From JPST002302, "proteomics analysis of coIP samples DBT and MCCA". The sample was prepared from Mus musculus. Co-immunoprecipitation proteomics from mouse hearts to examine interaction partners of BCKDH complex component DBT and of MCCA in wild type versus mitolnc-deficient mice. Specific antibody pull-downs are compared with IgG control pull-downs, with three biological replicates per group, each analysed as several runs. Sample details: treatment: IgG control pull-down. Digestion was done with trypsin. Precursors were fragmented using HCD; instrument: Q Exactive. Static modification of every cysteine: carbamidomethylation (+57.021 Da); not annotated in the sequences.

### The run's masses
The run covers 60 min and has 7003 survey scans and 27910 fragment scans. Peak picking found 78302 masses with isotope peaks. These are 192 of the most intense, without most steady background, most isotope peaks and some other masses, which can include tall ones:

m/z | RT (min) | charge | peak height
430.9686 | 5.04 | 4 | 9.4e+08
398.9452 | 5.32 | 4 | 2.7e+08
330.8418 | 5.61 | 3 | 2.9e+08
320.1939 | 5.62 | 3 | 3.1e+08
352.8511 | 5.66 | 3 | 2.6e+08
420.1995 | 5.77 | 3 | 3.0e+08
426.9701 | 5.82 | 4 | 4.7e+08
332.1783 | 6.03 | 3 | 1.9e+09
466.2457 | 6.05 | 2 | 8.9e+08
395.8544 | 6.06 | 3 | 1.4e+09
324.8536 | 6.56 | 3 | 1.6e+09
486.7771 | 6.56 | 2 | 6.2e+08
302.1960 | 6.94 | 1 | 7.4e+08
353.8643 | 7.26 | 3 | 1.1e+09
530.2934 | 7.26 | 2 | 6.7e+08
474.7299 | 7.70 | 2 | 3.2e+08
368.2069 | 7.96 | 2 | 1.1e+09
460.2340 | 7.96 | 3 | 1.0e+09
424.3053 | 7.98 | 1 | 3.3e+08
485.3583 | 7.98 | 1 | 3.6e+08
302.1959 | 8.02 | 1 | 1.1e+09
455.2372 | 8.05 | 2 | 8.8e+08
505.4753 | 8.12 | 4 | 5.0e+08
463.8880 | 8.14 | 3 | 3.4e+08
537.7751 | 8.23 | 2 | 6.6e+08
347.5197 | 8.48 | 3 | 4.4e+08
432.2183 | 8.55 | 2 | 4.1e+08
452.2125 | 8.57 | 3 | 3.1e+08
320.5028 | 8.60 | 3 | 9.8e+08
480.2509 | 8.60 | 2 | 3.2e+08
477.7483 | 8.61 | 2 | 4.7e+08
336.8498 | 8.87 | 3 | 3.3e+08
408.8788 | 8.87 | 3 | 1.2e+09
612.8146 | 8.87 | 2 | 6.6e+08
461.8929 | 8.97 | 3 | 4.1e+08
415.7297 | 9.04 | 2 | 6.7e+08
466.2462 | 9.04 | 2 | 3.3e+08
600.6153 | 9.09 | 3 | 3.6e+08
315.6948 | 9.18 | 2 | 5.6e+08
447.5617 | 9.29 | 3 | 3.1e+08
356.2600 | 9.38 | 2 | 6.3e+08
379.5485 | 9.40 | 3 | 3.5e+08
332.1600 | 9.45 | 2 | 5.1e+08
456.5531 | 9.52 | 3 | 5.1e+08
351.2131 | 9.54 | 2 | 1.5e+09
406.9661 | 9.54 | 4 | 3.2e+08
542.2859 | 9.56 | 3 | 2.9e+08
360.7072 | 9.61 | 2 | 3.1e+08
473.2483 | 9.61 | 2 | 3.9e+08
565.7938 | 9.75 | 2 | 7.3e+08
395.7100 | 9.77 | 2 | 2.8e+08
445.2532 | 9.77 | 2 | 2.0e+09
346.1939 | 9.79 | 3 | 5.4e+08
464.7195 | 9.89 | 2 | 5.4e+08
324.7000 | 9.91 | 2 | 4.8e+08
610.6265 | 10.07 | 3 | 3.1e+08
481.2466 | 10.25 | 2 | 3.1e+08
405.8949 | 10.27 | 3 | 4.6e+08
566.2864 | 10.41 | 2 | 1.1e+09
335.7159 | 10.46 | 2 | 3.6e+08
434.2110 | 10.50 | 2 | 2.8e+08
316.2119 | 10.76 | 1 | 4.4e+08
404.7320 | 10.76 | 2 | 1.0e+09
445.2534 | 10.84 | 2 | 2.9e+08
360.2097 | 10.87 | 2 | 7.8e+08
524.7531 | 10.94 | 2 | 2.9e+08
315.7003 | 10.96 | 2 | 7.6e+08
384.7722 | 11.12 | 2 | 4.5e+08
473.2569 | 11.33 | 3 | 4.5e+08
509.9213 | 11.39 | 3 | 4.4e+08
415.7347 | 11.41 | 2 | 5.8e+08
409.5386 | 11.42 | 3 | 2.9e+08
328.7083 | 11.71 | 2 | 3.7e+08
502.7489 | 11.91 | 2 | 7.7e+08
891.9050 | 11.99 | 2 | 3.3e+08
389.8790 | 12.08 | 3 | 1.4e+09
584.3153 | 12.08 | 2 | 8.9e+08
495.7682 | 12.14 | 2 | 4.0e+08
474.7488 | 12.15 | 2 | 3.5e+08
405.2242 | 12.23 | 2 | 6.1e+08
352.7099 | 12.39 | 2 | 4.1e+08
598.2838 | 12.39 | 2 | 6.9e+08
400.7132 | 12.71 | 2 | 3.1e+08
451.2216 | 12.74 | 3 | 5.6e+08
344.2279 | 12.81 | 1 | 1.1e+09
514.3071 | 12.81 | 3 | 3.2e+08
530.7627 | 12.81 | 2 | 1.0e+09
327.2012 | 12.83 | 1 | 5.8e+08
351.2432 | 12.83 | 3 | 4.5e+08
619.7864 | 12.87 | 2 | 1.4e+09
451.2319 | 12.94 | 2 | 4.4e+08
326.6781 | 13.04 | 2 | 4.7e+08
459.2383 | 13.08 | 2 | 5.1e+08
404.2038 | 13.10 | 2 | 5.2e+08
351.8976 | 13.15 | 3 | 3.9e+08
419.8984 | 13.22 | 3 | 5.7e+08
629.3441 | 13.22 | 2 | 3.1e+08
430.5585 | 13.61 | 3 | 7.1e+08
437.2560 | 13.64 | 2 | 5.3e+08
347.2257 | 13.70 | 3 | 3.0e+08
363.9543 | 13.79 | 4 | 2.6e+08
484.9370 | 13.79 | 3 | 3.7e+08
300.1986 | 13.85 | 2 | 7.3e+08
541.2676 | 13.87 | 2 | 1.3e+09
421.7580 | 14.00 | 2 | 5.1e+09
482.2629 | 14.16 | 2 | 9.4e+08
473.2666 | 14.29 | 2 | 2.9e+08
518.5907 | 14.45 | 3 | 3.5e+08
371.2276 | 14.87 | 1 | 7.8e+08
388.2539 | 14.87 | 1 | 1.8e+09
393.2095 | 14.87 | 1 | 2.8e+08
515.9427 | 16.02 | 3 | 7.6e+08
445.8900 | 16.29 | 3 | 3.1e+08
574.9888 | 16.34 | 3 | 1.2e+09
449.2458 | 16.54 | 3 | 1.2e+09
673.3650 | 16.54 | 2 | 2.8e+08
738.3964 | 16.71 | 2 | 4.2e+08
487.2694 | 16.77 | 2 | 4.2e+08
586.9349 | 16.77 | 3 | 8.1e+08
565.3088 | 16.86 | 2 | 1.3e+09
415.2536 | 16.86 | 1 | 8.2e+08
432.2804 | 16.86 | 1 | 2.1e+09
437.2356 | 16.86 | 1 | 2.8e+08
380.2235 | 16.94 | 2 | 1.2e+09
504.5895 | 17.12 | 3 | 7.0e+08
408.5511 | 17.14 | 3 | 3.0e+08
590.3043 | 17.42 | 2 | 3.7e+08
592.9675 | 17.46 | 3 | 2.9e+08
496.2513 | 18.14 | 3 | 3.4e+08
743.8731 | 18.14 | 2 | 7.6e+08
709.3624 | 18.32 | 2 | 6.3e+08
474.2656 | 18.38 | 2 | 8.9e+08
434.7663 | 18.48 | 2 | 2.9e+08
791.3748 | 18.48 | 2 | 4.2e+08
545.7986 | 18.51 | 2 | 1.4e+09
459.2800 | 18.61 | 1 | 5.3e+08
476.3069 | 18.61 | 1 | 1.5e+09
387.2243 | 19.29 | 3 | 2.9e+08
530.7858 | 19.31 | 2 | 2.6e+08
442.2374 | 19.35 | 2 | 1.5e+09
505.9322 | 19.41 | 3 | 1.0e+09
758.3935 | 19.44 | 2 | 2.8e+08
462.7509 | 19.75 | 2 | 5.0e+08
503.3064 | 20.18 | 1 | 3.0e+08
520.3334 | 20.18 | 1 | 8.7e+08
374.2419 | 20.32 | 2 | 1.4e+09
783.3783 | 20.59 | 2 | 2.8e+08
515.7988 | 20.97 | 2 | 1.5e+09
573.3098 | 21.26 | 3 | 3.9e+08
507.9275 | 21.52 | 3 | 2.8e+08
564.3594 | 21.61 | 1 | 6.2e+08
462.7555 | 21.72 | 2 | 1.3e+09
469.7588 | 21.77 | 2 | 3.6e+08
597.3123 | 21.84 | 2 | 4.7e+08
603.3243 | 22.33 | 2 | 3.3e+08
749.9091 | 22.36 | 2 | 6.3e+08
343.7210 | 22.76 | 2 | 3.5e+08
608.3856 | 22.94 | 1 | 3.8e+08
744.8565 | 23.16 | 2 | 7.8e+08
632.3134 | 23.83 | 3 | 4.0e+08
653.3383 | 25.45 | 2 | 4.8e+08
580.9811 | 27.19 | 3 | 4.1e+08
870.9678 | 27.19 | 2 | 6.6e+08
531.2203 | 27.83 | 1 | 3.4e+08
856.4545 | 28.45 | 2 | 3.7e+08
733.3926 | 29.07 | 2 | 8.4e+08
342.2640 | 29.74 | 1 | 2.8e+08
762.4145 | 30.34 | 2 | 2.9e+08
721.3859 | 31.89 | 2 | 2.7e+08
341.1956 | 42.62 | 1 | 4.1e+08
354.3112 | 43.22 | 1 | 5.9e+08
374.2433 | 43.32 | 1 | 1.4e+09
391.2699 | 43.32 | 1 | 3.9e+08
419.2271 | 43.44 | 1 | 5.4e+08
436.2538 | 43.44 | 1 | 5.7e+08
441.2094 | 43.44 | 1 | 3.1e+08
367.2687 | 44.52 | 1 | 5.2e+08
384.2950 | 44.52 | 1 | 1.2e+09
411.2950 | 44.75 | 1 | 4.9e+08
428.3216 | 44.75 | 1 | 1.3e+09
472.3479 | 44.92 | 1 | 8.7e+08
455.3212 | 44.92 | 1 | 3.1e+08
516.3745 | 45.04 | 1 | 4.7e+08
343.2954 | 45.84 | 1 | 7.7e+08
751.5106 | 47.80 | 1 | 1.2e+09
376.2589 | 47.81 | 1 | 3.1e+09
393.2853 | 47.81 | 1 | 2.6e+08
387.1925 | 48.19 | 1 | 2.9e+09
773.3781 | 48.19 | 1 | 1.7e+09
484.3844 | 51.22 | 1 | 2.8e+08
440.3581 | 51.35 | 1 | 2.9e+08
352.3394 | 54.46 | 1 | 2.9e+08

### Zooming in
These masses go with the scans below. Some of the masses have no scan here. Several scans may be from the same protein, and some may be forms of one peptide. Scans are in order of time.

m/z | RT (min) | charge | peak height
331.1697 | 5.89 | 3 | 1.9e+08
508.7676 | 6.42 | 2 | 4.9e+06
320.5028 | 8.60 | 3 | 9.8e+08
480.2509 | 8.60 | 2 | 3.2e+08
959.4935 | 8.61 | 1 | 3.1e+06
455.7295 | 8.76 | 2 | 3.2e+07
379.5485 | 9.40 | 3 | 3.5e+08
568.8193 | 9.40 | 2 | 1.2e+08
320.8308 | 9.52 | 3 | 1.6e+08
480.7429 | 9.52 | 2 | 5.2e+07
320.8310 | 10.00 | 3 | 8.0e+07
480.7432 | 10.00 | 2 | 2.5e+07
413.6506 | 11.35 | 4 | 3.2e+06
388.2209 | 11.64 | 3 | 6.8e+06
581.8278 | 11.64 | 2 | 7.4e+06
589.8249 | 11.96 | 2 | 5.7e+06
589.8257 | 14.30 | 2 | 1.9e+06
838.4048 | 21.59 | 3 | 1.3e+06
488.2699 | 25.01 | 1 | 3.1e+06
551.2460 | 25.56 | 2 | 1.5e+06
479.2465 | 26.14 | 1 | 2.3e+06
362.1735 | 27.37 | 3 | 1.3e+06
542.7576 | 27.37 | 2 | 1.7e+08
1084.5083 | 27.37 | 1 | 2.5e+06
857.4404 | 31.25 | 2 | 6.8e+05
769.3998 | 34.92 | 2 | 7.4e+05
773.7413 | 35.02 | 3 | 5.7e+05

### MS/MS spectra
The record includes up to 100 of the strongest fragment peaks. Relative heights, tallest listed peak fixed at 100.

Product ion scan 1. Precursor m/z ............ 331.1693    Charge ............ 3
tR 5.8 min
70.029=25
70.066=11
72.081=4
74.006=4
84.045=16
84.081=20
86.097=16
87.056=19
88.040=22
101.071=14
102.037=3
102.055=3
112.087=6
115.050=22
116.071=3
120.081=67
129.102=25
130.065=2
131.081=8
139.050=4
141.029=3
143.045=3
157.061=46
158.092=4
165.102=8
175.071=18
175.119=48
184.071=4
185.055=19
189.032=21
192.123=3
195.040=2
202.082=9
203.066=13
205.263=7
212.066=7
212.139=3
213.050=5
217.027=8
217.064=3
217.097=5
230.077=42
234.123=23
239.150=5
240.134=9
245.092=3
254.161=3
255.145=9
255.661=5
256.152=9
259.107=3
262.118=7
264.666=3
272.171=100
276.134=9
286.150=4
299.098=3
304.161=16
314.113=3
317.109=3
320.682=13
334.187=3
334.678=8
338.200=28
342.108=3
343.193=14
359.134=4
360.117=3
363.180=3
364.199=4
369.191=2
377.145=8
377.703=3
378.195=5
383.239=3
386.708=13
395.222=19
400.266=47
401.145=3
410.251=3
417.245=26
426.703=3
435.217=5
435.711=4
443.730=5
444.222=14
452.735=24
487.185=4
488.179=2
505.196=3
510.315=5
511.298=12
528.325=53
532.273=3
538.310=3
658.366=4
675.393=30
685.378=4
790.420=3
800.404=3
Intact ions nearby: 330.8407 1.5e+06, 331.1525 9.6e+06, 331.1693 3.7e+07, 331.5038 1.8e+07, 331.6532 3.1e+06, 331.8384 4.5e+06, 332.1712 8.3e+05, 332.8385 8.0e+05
Identified fragments: [(70.066, "imm P"), (84.045, "imm Q-NH3"), (84.081, "imm K-NH3"), (87.056, "imm N"), (101.071, "imm Q"), (112.087, "imm R-NH3"), (120.081, "imm F"), (158.092, "y1-NH3"), (175.071, "a2"), (175.119, "y1"), (185.055, "b2-H2O"), (192.123, "y3-NH3++"), (202.082, "int(N[+0.9840]N-CO)"), (203.066, "b2"), (230.077, "int(N[+0.9840]N)"), (234.123, "int(NF-CO)"), (254.161, "y2-H2O"), (255.145, "y2-NH3"), (256.152, "y4-NH3++"), (262.118, "int(NF)"), (264.666, "y4++"), (272.171, "y2"), (276.134, "int(FQ)"), (299.098, "b3-H2O"), (317.109, "b3"), (338.200, "y5++"), (377.145, "int(N[+0.9840]NF)"), (383.239, "y3-NH3"), (386.708, "y6-NH3++"), (395.222, "y6++"), (400.266, "y3"), (444.222, "y7-NH3++"), (452.735, "y7++"), (510.315, "y4-H2O"), (511.298, "y4-NH3"), (528.325, "y4"), (658.366, "y5-NH3"), (675.393, "y5")]
Proposed sequence: SN[+0.9840]NFQKPR
P(correct): 0.65
Alternatives: SNN[+0.9840]FQKPR (prob. 0.35)
Source protein: Myosin-6 (Myh6, Q02566) (or a close relative)

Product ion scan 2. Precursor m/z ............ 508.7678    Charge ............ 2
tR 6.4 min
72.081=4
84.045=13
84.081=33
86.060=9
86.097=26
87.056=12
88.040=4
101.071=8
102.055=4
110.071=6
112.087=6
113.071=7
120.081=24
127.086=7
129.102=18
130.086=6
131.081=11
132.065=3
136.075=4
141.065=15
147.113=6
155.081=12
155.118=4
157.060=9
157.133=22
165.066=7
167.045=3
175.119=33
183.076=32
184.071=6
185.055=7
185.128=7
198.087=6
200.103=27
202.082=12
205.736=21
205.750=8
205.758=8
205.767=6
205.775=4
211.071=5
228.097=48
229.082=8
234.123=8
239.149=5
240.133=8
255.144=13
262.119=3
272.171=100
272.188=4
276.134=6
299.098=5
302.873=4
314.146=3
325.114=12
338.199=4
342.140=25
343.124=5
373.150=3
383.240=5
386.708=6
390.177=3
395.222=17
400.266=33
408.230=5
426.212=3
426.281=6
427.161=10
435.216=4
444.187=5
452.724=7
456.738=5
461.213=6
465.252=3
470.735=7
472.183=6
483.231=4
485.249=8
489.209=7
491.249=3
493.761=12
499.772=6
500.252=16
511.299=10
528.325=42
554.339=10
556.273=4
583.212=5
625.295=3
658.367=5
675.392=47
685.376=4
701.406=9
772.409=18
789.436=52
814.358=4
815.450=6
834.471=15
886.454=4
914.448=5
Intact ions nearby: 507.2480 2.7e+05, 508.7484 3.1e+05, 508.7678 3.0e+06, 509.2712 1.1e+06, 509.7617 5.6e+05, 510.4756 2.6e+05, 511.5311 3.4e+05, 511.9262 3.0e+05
Identified fragments: [(84.045, "imm Q-NH3"), (84.081, "imm K-NH3"), (86.060, "a1"), (87.056, "imm N"), (101.071, "imm Q"), (112.087, "imm R-NH3"), (120.081, "imm F"), (175.119, "y1"), (200.103, "a2"), (211.071, "b2-NH3"), (228.097, "b2"), (234.123, "int(NF-CO)"), (255.144, "y2-NH3"), (262.119, "int(NF)"), (272.171, "y2"), (276.134, "int(FQ)"), (314.146, "a3"), (325.114, "b3-NH3"), (338.199, "y5++"), (342.140, "b3"), (383.240, "y3-NH3"), (386.708, "y6-NH3++"), (390.177, "int(NFQ)"), (395.222, "y6++"), (400.266, "y3"), (461.213, "a4"), (472.183, "b4-NH3"), (489.209, "b4"), (500.252, "prec-NH3++"), (511.299, "y4-NH3"), (528.325, "y4"), (658.367, "y5-NH3"), (675.392, "y5"), (772.409, "y6-NH3"), (789.436, "y6"), (886.454, "y7-NH3")]
Proposed sequence: [+26.0157]-SNNFQKPR
P(correct): 0.75
Alternatives: none
Source protein: Myosin-6 (Myh6, Q02566) (or a close relative), if the peptide is right

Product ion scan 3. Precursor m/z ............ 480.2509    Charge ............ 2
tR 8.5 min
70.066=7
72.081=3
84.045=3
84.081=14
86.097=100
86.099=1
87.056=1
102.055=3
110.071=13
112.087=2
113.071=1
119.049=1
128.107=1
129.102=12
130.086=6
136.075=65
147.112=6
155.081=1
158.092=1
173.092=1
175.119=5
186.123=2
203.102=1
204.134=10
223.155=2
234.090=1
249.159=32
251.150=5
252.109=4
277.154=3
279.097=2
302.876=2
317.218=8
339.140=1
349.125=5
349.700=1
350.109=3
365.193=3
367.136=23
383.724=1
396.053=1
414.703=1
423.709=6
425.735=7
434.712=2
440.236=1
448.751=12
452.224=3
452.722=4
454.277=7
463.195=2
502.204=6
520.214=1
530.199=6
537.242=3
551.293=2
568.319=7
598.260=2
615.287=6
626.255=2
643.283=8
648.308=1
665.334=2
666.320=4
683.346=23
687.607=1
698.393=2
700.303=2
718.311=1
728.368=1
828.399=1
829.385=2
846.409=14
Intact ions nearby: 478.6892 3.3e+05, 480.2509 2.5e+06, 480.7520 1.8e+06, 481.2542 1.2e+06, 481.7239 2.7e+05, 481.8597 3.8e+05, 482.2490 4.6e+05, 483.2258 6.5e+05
Identified fragments: [(84.081, "imm K-NH3"), (86.097, "imm L/I"), (87.056, "imm N"), (110.071, "imm H"), (129.102, "y1-H2O"), (130.086, "y1-NH3"), (136.075, "imm Y"), (147.112, "y1"), (186.123, "y2-H2O"), (204.134, "y2"), (223.155, "int(HL-CO)"), (249.159, "a2"), (251.150, "int(HL)"), (252.109, "int(NH)"), (277.154, "b2"), (279.097, "int(YD)"), (317.218, "y3"), (365.193, "int(NHL)"), (367.136, "int(DNH)"), (414.703, "y7-H2O++"), (423.709, "y7++"), (454.277, "y4"), (530.199, "int(YDNH)"), (551.293, "y5-NH3"), (568.319, "y5"), (615.287, "a5"), (626.255, "b5-NH3"), (643.283, "b5"), (665.334, "y6-H2O"), (666.320, "y6-NH3"), (683.346, "y6"), (828.399, "y7-H2O"), (829.385, "y7-NH3"), (846.409, "y7")]
Proposed sequence: LYDNHLGK
P(correct): 0.99
Alternatives: none
Source protein: Myosin-6 (Myh6, Q02566) (or a close relative)

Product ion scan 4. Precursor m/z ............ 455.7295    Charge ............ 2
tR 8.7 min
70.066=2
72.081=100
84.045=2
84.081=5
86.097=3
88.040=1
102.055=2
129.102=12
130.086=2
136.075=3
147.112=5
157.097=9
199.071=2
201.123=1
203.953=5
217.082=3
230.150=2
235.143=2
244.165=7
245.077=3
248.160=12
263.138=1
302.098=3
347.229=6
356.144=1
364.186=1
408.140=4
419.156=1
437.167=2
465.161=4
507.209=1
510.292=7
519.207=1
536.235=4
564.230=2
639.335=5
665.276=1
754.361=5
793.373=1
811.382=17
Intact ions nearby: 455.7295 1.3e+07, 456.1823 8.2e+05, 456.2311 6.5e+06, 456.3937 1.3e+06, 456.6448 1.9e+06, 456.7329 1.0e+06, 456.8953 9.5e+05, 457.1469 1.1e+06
Identified fragments: [(72.081, "imm V"), (84.045, "imm E-H2O"), (84.081, "imm K-NH3"), (102.055, "imm E"), (129.102, "a2"), (130.086, "y1-NH3"), (136.075, "imm Y"), (147.112, "y1"), (157.097, "b2"), (201.123, "int(VT)"), (217.082, "int(N[+0.9840]E-CO)"), (230.150, "y2-H2O"), (235.143, "int(YV-CO)"), (245.077, "int(N[+0.9840]E)"), (248.160, "y2"), (263.138, "int(YV)"), (302.098, "int(GN[+0.9840]E)"), (347.229, "y3"), (364.186, "int(YVT)"), (408.140, "int(N[+0.9840]EY)"), (465.161, "int(GN[+0.9840]EY)"), (507.209, "int(N[+0.9840]EYV)"), (510.292, "y4"), (536.235, "a5"), (564.230, "b5"), (639.335, "y5"), (754.361, "y6"), (793.373, "y7-H2O"), (811.382, "y7")]
Proposed sequence: VGN[+0.9840]EYVTK
P(correct): 0.99
Alternatives: none
Source protein: Myosin-6 (Myh6, Q02566) (or a close relative)

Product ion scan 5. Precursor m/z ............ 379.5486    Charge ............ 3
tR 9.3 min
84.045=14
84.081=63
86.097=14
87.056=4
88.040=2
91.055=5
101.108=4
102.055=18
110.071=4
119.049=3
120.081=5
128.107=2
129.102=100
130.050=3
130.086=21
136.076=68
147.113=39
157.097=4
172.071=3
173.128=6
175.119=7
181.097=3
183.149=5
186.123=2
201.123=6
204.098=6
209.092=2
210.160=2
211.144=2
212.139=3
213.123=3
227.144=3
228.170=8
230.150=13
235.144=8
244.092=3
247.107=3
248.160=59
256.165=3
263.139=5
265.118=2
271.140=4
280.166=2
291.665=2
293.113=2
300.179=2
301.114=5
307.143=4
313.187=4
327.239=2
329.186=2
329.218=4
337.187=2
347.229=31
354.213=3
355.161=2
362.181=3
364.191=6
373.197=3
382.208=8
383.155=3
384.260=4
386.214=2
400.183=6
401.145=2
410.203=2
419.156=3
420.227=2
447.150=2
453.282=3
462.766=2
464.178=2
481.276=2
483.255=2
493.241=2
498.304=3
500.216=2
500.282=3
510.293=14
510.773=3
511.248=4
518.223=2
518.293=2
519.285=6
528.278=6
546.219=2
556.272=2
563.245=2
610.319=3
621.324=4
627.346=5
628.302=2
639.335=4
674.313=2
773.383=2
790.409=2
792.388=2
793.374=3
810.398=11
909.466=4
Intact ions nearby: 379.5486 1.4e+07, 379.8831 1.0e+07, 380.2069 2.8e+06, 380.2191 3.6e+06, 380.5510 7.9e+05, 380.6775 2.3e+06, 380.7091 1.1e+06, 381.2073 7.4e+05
Compared with scan 4, the neutral mass is about 226.18 Da heavier. Shared peaks include that scan's y1, y2, y3, y4 and y5. Shifted by that mass: scan 4's b5 to 790.409 (b7 here).
Identified fragments: [(84.045, "imm E-H2O"), (84.081, "imm K-NH3"), (87.056, "imm N"), (101.108, "imm K"), (102.055, "imm E"), (129.102, "y1-H2O"), (130.086, "y1-NH3"), (136.076, "imm Y"), (147.113, "y1"), (157.097, "int(VG)"), (172.071, "int(GN)"), (173.128, "int(VT-CO)"), (201.123, "int(VT)"), (210.160, "b2-H2O"), (211.144, "b2-NH3"), (228.170, "b2"), (230.150, "y2-H2O"), (235.144, "int(YV-CO)"), (244.092, "int(NE)"), (248.160, "y2"), (263.139, "int(YV)"), (265.118, "int(EY-CO)"), (271.140, "int(VGN)"), (293.113, "int(EY)"), (301.114, "int(GNE)"), (327.239, "b3"), (329.218, "y3-H2O"), (347.229, "y3"), (384.260, "b4"), (400.183, "int(VGNE)"), (464.178, "int(GNEY)"), (481.276, "b5-NH3"), (498.304, "b5"), (510.293, "y4"), (510.773, "y9-NH3++"), (519.285, "y9++"), (610.319, "b6-NH3"), (621.324, "y5-H2O"), (627.346, "b6"), (639.335, "y5"), (773.383, "b7-NH3"), (790.409, "b7"), (792.388, "y7-H2O"), (793.374, "y7-NH3"), (810.398, "y7"), (909.466, "y8")]
Proposed sequence: VKVGNEYVTK
P(correct): 0.99
Alternatives: none
Source protein: Myosin-6 (Myh6, Q02566) (or a close relative)

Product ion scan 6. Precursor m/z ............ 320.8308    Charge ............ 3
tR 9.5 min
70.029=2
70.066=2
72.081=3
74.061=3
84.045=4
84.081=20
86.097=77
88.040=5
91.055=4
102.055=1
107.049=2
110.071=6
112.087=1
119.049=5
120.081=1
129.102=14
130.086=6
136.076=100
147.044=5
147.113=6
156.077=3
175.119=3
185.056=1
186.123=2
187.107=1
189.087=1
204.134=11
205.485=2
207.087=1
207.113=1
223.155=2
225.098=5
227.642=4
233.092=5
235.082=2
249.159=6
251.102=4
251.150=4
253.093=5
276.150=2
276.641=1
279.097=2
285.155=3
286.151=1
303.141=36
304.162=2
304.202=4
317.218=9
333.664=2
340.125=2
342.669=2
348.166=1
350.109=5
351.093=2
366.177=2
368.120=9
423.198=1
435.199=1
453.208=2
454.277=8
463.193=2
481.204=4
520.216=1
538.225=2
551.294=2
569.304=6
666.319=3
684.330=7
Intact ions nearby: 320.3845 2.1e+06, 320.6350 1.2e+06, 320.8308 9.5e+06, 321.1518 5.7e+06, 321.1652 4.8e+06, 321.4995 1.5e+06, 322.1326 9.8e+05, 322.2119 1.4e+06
Against scan 3, the neutral mass is about 0.98 Da heavier. Recurring here: scan 3's y1, y2, y3 and y4. Moved by the same mass: scan 3's y5 to 569.304, y6 to 684.330.
Identified fragments: [(74.061, "y1++"), (84.081, "imm K-NH3"), (86.097, "imm L/I"), (88.040, "imm D"), (110.071, "imm H"), (129.102, "y1-H2O"), (130.086, "y1-NH3"), (136.076, "imm Y"), (147.113, "y1"), (186.123, "y2-H2O"), (187.107, "y2-NH3"), (204.134, "y2"), (223.155, "int(HL-CO)"), (225.098, "int(N[+0.9840]H-CO)"), (227.642, "y4++"), (249.159, "a2"), (251.102, "int(YD-CO)"), (251.150, "int(HL)"), (253.093, "int(N[+0.9840]H)"), (276.641, "y5-NH3++"), (279.097, "int(YD)"), (285.155, "y5++"), (317.218, "y3"), (333.664, "y6-H2O++"), (342.669, "y6++"), (366.177, "int(N[+0.9840]HL)"), (368.120, "int(DN[+0.9840]H)"), (423.198, "int(N[+0.9840]HLG)"), (454.277, "y4"), (481.204, "int(DN[+0.9840]HL)"), (569.304, "y5"), (666.319, "y6-H2O"), (684.330, "y6")]
Proposed sequence: LYDN[+0.9840]HLGK
P(correct): 0.99
Alternatives: none
Source protein: Myosin-6 (Myh6, Q02566) (or a close relative)

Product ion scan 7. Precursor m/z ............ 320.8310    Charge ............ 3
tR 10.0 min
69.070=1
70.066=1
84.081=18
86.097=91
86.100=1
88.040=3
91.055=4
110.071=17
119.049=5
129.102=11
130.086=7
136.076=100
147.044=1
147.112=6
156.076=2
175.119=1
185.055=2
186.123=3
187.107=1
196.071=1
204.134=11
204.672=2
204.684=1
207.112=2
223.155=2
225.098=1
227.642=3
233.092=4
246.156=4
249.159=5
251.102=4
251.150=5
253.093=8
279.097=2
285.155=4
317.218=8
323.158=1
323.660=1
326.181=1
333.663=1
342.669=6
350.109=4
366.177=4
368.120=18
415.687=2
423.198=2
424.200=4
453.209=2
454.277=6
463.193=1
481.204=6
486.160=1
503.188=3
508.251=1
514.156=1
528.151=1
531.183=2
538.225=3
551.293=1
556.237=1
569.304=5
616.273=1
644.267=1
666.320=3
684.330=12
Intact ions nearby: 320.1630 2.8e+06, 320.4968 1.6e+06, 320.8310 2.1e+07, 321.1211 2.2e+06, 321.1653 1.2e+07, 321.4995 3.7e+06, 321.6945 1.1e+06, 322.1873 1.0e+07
Same precursor as scan 6 and at about the same time. Recurring here: scan 6's y2, y3, y4, y4++, y5, y5++, y6 and y6++.
Identified fragments: [(84.081, "imm K-NH3"), (86.097, "imm L/I"), (88.040, "imm D"), (110.071, "imm H"), (129.102, "y1-H2O"), (130.086, "y1-NH3"), (136.076, "imm Y"), (147.112, "y1"), (186.123, "y2-H2O"), (187.107, "y2-NH3"), (204.134, "y2"), (223.155, "int(HL-CO)"), (225.098, "int(N[+0.9840]H-CO)"), (227.642, "y4++"), (249.159, "a2"), (251.102, "int(YD-CO)"), (251.150, "int(HL)"), (253.093, "int(N[+0.9840]H)"), (279.097, "int(YD)"), (285.155, "y5++"), (317.218, "y3"), (333.663, "y6-H2O++"), (342.669, "y6++"), (366.177, "int(N[+0.9840]HL)"), (368.120, "int(DN[+0.9840]H)"), (415.687, "y7-NH3++"), (423.198, "int(N[+0.9840]HLG)"), (424.200, "y7++"), (454.277, "y4"), (481.204, "int(DN[+0.9840]HL)"), (531.183, "int(YDN[+0.9840]H)"), (569.304, "y5"), (616.273, "a5"), (644.267, "b5"), (666.320, "y6-H2O"), (684.330, "y6")]
Proposed sequence: LYDN[+0.9840]HLGK
P(correct): 0.99
Alternatives: none
Source protein: Myosin-6 (Myh6, Q02566) (or a close relative)

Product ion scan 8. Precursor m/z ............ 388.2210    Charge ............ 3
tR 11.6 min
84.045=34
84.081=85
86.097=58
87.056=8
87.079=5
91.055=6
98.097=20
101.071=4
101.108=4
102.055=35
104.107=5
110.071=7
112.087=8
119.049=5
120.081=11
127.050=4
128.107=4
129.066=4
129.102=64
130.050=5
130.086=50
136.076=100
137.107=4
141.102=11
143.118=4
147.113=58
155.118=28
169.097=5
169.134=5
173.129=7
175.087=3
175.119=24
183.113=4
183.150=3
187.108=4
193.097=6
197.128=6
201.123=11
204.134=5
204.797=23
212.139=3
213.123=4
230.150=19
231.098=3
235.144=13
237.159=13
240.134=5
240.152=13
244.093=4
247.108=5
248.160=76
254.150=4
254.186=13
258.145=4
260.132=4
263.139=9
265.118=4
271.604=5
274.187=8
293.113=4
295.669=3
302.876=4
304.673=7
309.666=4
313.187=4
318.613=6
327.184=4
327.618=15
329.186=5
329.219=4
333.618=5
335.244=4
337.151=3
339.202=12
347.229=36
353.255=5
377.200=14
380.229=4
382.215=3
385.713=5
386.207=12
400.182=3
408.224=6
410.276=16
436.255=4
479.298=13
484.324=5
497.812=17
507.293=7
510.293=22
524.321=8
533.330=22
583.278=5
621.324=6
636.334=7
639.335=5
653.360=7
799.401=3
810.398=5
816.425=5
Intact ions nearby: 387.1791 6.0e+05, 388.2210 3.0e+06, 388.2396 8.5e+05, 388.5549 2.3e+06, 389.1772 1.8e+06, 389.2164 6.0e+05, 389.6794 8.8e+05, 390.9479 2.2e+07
Against scan 5, this peptide measures about 26.02 Da heavier. The peaks in common include scan 5's y1, y2, y3, y4, y5 and y7. Shifted by that mass: that scan's b2 to 254.186, b3 to 353.255, b4 to 410.276, b5 to 524.321, b6 to 653.360.
Identified fragments: [(84.045, "imm E-H2O"), (84.081, "imm K-NH3"), (87.056, "imm N"), (98.097, "a1"), (101.108, "imm K"), (102.055, "imm E"), (129.102, "y1-H2O"), (130.086, "y1-NH3"), (136.076, "imm Y"), (147.113, "y1"), (173.129, "int(VT-CO)"), (183.113, "int(VT-H2O)"), (197.128, "b4-NH3++"), (201.123, "int(VT)"), (230.150, "y2-H2O"), (235.144, "int(YV-CO)"), (237.159, "b2-NH3"), (244.093, "int(NE)"), (248.160, "y2"), (254.150, "b5-NH3++"), (254.186, "b2"), (263.139, "int(YV)"), (265.118, "int(EY-CO)"), (293.113, "int(EY)"), (327.184, "b6++"), (329.219, "y3-H2O"), (335.244, "b3-H2O"), (347.229, "y3"), (353.255, "b3"), (382.215, "prec-H2O+++"), (400.182, "int(VGNE)"), (410.276, "b4"), (507.293, "b5-NH3"), (510.293, "y4"), (524.321, "b5"), (621.324, "y5-H2O"), (636.334, "b6-NH3"), (639.335, "y5"), (653.360, "b6"), (799.401, "b7-NH3"), (810.398, "y7"), (816.425, "b7")]
Proposed sequence: [+26.0157]-VKVGNEYVTK
P(correct): 0.85
Alternatives: none
Source protein: Myosin-6 (Myh6, Q02566) (or a close relative)

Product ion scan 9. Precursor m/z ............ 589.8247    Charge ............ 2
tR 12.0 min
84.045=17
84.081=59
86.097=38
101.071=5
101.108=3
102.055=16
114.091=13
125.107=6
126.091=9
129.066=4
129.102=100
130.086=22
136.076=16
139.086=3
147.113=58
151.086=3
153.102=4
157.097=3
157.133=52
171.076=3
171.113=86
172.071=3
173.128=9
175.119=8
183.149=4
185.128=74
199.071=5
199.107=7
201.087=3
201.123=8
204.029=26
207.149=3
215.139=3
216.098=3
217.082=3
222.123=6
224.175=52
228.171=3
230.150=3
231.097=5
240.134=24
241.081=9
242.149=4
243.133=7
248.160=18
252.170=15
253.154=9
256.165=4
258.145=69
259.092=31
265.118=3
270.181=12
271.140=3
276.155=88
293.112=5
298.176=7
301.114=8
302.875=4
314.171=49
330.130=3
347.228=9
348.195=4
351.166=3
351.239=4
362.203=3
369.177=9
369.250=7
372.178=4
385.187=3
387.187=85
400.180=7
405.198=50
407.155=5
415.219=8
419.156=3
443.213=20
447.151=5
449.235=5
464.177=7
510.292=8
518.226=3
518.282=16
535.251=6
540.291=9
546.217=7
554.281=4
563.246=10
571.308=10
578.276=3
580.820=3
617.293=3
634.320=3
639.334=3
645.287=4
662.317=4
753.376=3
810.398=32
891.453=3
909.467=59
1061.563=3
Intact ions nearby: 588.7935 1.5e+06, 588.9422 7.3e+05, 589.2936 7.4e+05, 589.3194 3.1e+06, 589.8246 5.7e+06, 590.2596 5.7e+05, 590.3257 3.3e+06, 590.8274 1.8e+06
Compared with scan 5, the neutral mass is about 42.01 Da heavier. Recurring here: that scan's y1, y2, y3, y4, y5, y7 and y8. Shifted by that mass, divided by the ion's charge: scan 5's b2 to 270.181, b3 to 369.250, y9++ to 540.291.
Identified fragments: [(84.045, "imm E-H2O"), (84.081, "imm K-NH3"), (101.108, "imm K"), (102.055, "imm E"), (126.091, "imm K(ac)-NH3"), (129.102, "y1-H2O"), (130.086, "y1-NH3"), (136.076, "imm Y"), (147.113, "y1"), (230.150, "y2-H2O"), (248.160, "y2"), (252.170, "b2-H2O"), (253.154, "b2-NH3"), (270.181, "b2"), (347.228, "y3"), (351.239, "b3-H2O"), (369.250, "b3"), (510.292, "y4"), (540.291, "y9++"), (580.820, "prec-H2O++"), (639.334, "y5"), (753.376, "y6"), (810.398, "y7"), (891.453, "y8-H2O"), (909.467, "y8"), (1061.563, "y9-H2O")]
Proposed sequence: VK[+42.0106]VGNEYVTK
P(correct): 0.98
Alternatives: none
Source protein: Myosin-6 (Myh6, Q02566) (or a close relative)

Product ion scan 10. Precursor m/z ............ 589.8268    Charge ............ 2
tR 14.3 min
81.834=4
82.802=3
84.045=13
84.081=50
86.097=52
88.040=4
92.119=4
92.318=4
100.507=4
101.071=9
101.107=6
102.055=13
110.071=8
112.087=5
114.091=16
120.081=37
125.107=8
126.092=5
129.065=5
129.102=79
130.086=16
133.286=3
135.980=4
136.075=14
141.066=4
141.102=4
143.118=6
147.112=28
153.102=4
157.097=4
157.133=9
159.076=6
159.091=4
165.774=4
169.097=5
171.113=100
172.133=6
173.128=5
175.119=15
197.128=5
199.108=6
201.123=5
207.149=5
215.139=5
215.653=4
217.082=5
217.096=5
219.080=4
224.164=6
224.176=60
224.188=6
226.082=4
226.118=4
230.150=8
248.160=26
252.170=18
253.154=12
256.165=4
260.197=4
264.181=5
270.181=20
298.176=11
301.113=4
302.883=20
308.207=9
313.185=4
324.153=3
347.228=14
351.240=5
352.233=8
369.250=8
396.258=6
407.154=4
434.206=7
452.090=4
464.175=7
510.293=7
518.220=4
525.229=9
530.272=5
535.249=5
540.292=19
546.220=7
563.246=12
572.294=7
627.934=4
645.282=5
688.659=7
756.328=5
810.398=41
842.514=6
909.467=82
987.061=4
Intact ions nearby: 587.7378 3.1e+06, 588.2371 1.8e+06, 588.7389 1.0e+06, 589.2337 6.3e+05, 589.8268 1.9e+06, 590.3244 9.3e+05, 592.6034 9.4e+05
The same precursor as scan 9, but 2 min later. Shared peaks include that scan's b3, y1, y2, y3, y4, y7, y8 and y9++.
Identified fragments: [(84.045, "imm E-H2O"), (84.081, "imm K-NH3"), (101.107, "imm K"), (102.055, "imm E"), (126.092, "imm K(ac)-NH3"), (129.102, "y1-H2O"), (130.086, "y1-NH3"), (136.075, "imm Y"), (143.118, "imm K(ac)"), (147.112, "y1"), (230.150, "y2-H2O"), (248.160, "y2"), (252.170, "b2-H2O"), (253.154, "b2-NH3"), (270.181, "b2"), (301.113, "int(GNE)"), (347.228, "y3"), (351.240, "b3-H2O"), (369.250, "b3"), (407.154, "int(NEY)"), (464.175, "int(GNEY)"), (510.293, "y4"), (540.292, "y9++"), (810.398, "y7"), (909.467, "y8")]
Proposed sequence: VK[+42.0106]VGNEYVTK
P(correct): 0.90
Alternatives: [+42.0106]-VKVGNEYVTK (prob. 0.05)
Source protein: Myosin-6 (Myh6, Q02566) (or a close relative)

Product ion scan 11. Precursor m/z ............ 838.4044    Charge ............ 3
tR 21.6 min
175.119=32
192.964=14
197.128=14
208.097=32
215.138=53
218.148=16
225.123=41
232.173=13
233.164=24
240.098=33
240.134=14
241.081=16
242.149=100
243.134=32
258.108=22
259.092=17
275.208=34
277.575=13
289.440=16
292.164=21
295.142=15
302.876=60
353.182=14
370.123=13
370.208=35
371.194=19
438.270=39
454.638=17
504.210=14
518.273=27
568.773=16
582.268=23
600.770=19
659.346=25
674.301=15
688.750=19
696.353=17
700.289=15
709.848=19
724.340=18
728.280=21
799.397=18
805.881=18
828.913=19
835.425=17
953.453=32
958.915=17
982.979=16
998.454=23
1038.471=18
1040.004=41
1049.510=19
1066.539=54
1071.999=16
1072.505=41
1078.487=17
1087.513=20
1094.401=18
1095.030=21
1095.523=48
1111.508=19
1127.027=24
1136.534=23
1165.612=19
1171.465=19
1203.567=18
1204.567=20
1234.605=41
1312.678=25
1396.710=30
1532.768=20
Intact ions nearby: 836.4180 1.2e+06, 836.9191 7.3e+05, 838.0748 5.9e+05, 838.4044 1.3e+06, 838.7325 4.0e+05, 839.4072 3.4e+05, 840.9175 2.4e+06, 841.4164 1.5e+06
Identified fragments: [(225.123, "b2-NH3"), (242.149, "b2"), (275.208, "y2"), (353.182, "b3-NH3"), (370.208, "b3"), (371.194, "int(LEQ)"), (438.270, "y3"), (600.770, "b9++"), (674.301, "b10++"), (696.353, "y5"), (953.453, "y7"), (1040.004, "y16-CH4SO++"), (1049.510, "y8-NH3"), (1066.539, "y8"), (1071.999, "y16++"), (1072.505, "y16++ M+1"), (1127.027, "y17-H2O++"), (1165.612, "y9"), (1312.678, "y10"), (1532.768, "y12-CH4SO")]
Proposed sequence: LQQFFN[+0.9840]HHM[+15.9949]FVLEQEEYKK as its M+1 isotope
P(correct): 0.90
Alternatives: none
Source protein: Myosin-6 (Myh6, Q02566) (or a close relative)

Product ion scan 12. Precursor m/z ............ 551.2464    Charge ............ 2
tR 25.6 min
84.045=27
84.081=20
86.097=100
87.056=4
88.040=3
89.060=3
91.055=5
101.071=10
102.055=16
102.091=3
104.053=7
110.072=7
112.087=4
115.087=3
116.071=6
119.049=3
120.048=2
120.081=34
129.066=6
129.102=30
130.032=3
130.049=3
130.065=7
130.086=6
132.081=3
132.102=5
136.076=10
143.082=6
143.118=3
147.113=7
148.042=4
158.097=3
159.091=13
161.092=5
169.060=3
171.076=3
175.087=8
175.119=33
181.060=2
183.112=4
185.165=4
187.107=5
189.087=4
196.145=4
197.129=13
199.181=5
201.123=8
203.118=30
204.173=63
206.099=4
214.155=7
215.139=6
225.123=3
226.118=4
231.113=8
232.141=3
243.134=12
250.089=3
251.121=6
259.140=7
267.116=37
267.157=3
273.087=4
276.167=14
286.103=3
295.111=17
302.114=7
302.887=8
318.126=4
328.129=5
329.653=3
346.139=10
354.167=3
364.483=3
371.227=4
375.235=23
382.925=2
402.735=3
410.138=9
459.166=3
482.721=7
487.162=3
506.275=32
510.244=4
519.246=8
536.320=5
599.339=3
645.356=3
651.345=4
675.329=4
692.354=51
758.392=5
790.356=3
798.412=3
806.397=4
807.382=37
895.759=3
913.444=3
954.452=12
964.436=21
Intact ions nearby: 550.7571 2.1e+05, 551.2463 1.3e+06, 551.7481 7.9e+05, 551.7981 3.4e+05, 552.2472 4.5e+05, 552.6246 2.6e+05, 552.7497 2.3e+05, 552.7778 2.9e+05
Identified fragments: [(104.053, "imm M"), (112.087, "imm R-NH3"), (120.048, "a1"), (120.081, "imm F"), (159.091, "imm W"), (175.119, "y1"), (231.113, "b2-CH4SO"), (259.140, "y2-NH3"), (267.116, "a2"), (276.167, "y2"), (295.111, "b2"), (346.139, "b3-CH4SO"), (375.235, "y3"), (410.138, "b3"), (506.275, "y4"), (519.246, "prec-CH4SO++"), (675.329, "y5-NH3"), (692.354, "y5"), (790.356, "y6-NH3"), (807.382, "y6"), (954.452, "y7")]
Proposed sequence: M[+15.9949]FN[+0.9840]WMVTR
P(correct): 0.99
Alternatives: none
Source protein: Myosin-6 (Myh6, Q02566) (or a close relative)

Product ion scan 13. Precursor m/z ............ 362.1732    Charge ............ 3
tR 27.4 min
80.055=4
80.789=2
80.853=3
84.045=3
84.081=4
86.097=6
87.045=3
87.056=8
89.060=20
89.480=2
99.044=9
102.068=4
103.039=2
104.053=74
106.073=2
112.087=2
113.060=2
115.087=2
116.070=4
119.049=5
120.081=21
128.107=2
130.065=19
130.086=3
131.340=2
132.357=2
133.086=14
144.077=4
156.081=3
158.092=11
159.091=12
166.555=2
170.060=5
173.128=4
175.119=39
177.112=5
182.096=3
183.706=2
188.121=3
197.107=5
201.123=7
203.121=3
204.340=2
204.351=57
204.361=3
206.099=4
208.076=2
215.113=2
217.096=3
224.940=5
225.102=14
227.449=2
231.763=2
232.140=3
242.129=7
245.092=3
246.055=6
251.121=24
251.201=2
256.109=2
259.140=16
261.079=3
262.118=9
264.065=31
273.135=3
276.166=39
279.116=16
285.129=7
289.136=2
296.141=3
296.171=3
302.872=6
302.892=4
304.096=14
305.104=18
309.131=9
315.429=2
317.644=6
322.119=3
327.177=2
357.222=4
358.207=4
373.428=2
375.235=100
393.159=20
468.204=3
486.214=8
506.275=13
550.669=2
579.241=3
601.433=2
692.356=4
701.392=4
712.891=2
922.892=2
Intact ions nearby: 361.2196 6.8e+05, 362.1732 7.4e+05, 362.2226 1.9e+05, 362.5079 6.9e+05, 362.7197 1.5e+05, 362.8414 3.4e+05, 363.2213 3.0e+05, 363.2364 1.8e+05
Compared with scan 12, the neutral mass is about 16.98 Da lighter. The peaks in common include that scan's y1, y2, y3, y4 and y5. Moved by the same mass: that scan's b3 to 393.159.
Identified fragments: [(87.056, "imm N"), (104.053, "imm M"), (112.087, "imm R-NH3"), (120.081, "imm F"), (158.092, "y1-NH3"), (159.091, "imm W"), (173.128, "int(VT-CO)"), (175.119, "y1"), (188.121, "y3++"), (201.123, "int(VT)"), (251.121, "a2"), (259.140, "y2-NH3"), (262.118, "int(FN)"), (276.166, "y2"), (279.116, "b2"), (357.222, "y3-H2O"), (358.207, "y3-NH3"), (375.235, "y3"), (393.159, "b3"), (506.275, "y4"), (579.241, "b4"), (692.356, "y5")]
Proposed sequence: MFNWMVTR
P(correct): 0.99
Alternatives: none
Source protein: Myosin-6 (Myh6, Q02566) (or a close relative)

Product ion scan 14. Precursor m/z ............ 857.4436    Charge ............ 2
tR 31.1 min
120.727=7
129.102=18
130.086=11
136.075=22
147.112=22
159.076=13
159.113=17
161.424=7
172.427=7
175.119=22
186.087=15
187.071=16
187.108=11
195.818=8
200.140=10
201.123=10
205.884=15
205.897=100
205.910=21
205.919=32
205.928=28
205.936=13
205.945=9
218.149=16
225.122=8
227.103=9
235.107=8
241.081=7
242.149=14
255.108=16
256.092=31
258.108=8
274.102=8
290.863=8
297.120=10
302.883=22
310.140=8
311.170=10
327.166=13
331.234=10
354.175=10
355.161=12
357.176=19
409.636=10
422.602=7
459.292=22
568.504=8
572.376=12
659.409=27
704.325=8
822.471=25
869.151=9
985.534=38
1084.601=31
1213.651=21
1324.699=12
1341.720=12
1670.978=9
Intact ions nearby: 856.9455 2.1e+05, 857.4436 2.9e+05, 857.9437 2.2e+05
Identified fragments: [(129.102, "y1-H2O"), (130.086, "y1-NH3"), (136.075, "imm Y"), (147.112, "y1"), (159.076, "a2"), (187.071, "b2"), (200.140, "y2-H2O"), (201.123, "y2-NH3"), (218.149, "y2"), (242.149, "int(IGA)"), (256.092, "b3-H2O"), (274.102, "b3"), (331.234, "y3"), (355.161, "b4-H2O"), (357.176, "int(VQQ[+0.9840])"), (459.292, "y5"), (572.376, "y6"), (659.409, "y7"), (822.471, "y8"), (985.534, "y9"), (1084.601, "y10"), (1213.651, "y11")]
Proposed sequence: GQ[+0.9840]SVQQ[+0.9840]VYYSIGALAK
P(correct): 0.50
Alternatives: GQSVQQ[+0.9840]VYYSIGALAK as its M+1 isotope (prob. 0.40)
Source protein: Myosin-6 (Myh6, Q02566)

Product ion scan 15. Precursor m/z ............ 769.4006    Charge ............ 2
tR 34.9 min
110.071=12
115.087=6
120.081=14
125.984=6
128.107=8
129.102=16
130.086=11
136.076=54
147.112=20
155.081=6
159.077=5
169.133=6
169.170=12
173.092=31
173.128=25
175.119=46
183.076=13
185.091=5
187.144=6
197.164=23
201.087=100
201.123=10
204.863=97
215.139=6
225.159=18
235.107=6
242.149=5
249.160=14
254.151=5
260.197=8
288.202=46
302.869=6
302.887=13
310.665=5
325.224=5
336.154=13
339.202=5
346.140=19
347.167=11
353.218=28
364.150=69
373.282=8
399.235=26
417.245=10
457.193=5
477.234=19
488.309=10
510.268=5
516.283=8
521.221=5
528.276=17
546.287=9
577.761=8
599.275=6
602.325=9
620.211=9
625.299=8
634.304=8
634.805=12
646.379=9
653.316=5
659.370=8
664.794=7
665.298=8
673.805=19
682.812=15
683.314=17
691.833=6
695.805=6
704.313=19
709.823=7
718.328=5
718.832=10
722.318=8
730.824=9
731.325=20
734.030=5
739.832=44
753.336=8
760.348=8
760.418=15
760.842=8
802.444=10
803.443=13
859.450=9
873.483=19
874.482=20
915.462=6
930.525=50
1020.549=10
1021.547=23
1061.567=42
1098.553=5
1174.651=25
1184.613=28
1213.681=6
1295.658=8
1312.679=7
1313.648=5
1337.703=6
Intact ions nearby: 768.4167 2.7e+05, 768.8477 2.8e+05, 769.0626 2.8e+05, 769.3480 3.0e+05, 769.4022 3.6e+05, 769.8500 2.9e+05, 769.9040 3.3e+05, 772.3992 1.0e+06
Identified fragments: [(129.102, "y1-H2O"), (130.086, "y1-NH3"), (136.076, "imm Y"), (147.112, "y1"), (173.092, "a2"), (183.076, "b2-H2O"), (201.087, "b2"), (260.197, "y2"), (336.154, "a3"), (346.140, "b3-H2O"), (364.150, "b3"), (373.282, "y3"), (477.234, "b4"), (488.309, "y4"), (646.379, "y6"), (665.298, "b6"), (760.418, "y7"), (930.525, "y9"), (1061.567, "y10"), (1174.651, "y11"), (1337.703, "y12")]
Proposed sequence: [+42.0106]-SAYLMGLNSADLLK
P(correct): 0.80
Alternatives: none
Source protein: Myosin-6 (Myh6, Q02566) (or a close relative), if the peptide is right

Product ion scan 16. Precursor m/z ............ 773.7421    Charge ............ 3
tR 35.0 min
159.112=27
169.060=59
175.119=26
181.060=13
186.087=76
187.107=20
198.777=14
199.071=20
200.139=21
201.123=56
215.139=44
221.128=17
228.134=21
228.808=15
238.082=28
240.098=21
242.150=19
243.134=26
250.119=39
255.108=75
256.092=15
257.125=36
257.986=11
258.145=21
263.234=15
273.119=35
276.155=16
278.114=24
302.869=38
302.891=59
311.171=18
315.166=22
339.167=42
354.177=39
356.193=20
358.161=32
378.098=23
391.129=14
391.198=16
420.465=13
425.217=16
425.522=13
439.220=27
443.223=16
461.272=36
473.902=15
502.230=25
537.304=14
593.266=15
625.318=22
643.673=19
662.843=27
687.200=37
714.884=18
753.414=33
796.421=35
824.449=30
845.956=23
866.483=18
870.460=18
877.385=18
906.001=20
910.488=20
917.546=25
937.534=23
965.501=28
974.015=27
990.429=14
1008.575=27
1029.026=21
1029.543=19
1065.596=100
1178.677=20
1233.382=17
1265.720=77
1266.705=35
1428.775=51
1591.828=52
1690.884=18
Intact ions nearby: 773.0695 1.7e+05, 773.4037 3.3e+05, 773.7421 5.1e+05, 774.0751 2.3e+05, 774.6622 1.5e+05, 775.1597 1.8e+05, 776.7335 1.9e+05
Identified fragments: [(159.112, "int(SV-CO)"), (169.060, "b2-NH3"), (186.087, "b2"), (187.107, "int(SV)"), (200.139, "int(AK)"), (201.123, "int(SI)"), (228.134, "int(VQ)"), (242.150, "int(IGA)"), (255.108, "b3-H2O"), (256.092, "b3-NH3"), (257.125, "int(QQ)"), (258.145, "y2-H2O"), (273.119, "b3"), (276.155, "y2"), (315.166, "int(QSV)"), (354.177, "b4-H2O"), (356.193, "int(VQQ)"), (391.198, "int(QVY)"), (439.220, "y3"), (443.223, "int(QSVQ)"), (625.318, "y5"), (714.884, "y13++"), (753.414, "y6"), (796.421, "y14++"), (824.449, "y7"), (845.956, "y15++"), (937.534, "y8"), (965.501, "y17-NH3++"), (974.015, "y17++"), (1008.575, "y9"), (1065.596, "y10"), (1178.677, "y11"), (1265.720, "y12"), (1428.775, "y13"), (1591.828, "y14")]
Proposed sequence: GQSVQQVYYSIGALAKSVYEK as its M+1 isotope
P(correct): 0.99
Alternatives: none
Source protein: Myosin-6 (Myh6, Q02566)

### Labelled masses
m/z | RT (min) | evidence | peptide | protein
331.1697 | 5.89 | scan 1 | SN[+0.9840]NFQKPR (site uncertain) | Myh6 (or a close relative)
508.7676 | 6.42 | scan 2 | [+26.0157]-SNNFQKPR (uncertain) | Myh6 (or a close relative), if the peptide is right
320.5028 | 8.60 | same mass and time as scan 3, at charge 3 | LYDNHLGK | Myh6 (or a close relative)
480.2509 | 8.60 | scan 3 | LYDNHLGK | Myh6 (or a close relative)
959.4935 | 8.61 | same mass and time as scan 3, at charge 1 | LYDNHLGK | Myh6 (or a close relative)
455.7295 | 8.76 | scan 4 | VGN[+0.9840]EYVTK | Myh6 (or a close relative)
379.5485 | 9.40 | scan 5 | VKVGNEYVTK | Myh6 (or a close relative)
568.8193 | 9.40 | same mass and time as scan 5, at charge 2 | VKVGNEYVTK | Myh6 (or a close relative)
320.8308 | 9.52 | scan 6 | LYDN[+0.9840]HLGK | Myh6 (or a close relative)
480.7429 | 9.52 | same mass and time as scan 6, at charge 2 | LYDN[+0.9840]HLGK | Myh6 (or a close relative)
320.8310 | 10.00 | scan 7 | LYDN[+0.9840]HLGK | Myh6 (or a close relative)
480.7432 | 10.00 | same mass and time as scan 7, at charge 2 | LYDN[+0.9840]HLGK | Myh6 (or a close relative)
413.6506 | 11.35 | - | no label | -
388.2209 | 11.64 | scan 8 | [+26.0157]-VKVGNEYVTK | Myh6 (or a close relative)
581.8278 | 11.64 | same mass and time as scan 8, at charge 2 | [+26.0157]-VKVGNEYVTK | Myh6 (or a close relative)
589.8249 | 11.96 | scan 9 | VK[+42.0106]VGNEYVTK | Myh6 (or a close relative)
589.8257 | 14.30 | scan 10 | VK[+42.0106]VGNEYVTK (site uncertain) | Myh6 (or a close relative)
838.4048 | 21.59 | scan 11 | LQQFFN[+0.9840]HHM[+15.9949]FVLEQEEYKK as its M+1 isotope | Myh6 (or a close relative)
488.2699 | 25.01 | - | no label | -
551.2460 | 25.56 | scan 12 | M[+15.9949]FN[+0.9840]WMVTR | Myh6 (or a close relative)
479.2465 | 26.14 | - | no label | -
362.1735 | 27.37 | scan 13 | MFNWMVTR | Myh6 (or a close relative)
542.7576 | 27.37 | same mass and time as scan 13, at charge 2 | MFNWMVTR | Myh6 (or a close relative)
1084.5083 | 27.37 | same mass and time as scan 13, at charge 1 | MFNWMVTR | Myh6 (or a close relative)
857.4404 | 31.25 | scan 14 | GQ[+0.9840]SVQQ[+0.9840]VYYSIGALAK (uncertain) | Myh6
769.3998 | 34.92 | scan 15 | [+42.0106]-SAYLMGLNSADLLK (uncertain) | Myh6 (or a close relative), if the peptide is right
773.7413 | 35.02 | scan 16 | GQSVQQVYYSIGALAKSVYEK as its M+1 isotope | Myh6

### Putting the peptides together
- Scans 1, 3, 4, 5, 6, 7, 8, 9, 10, 11, 12, 13, 14 and 16: 8 peptides of Myosin-6 (Myh6, Q02566). These scans cover residues 405-443, 486-504 and 553-568 of its 1938 residues. 6 of the peptides could also come from a close relative. Scans 2 and 15 may belong here too.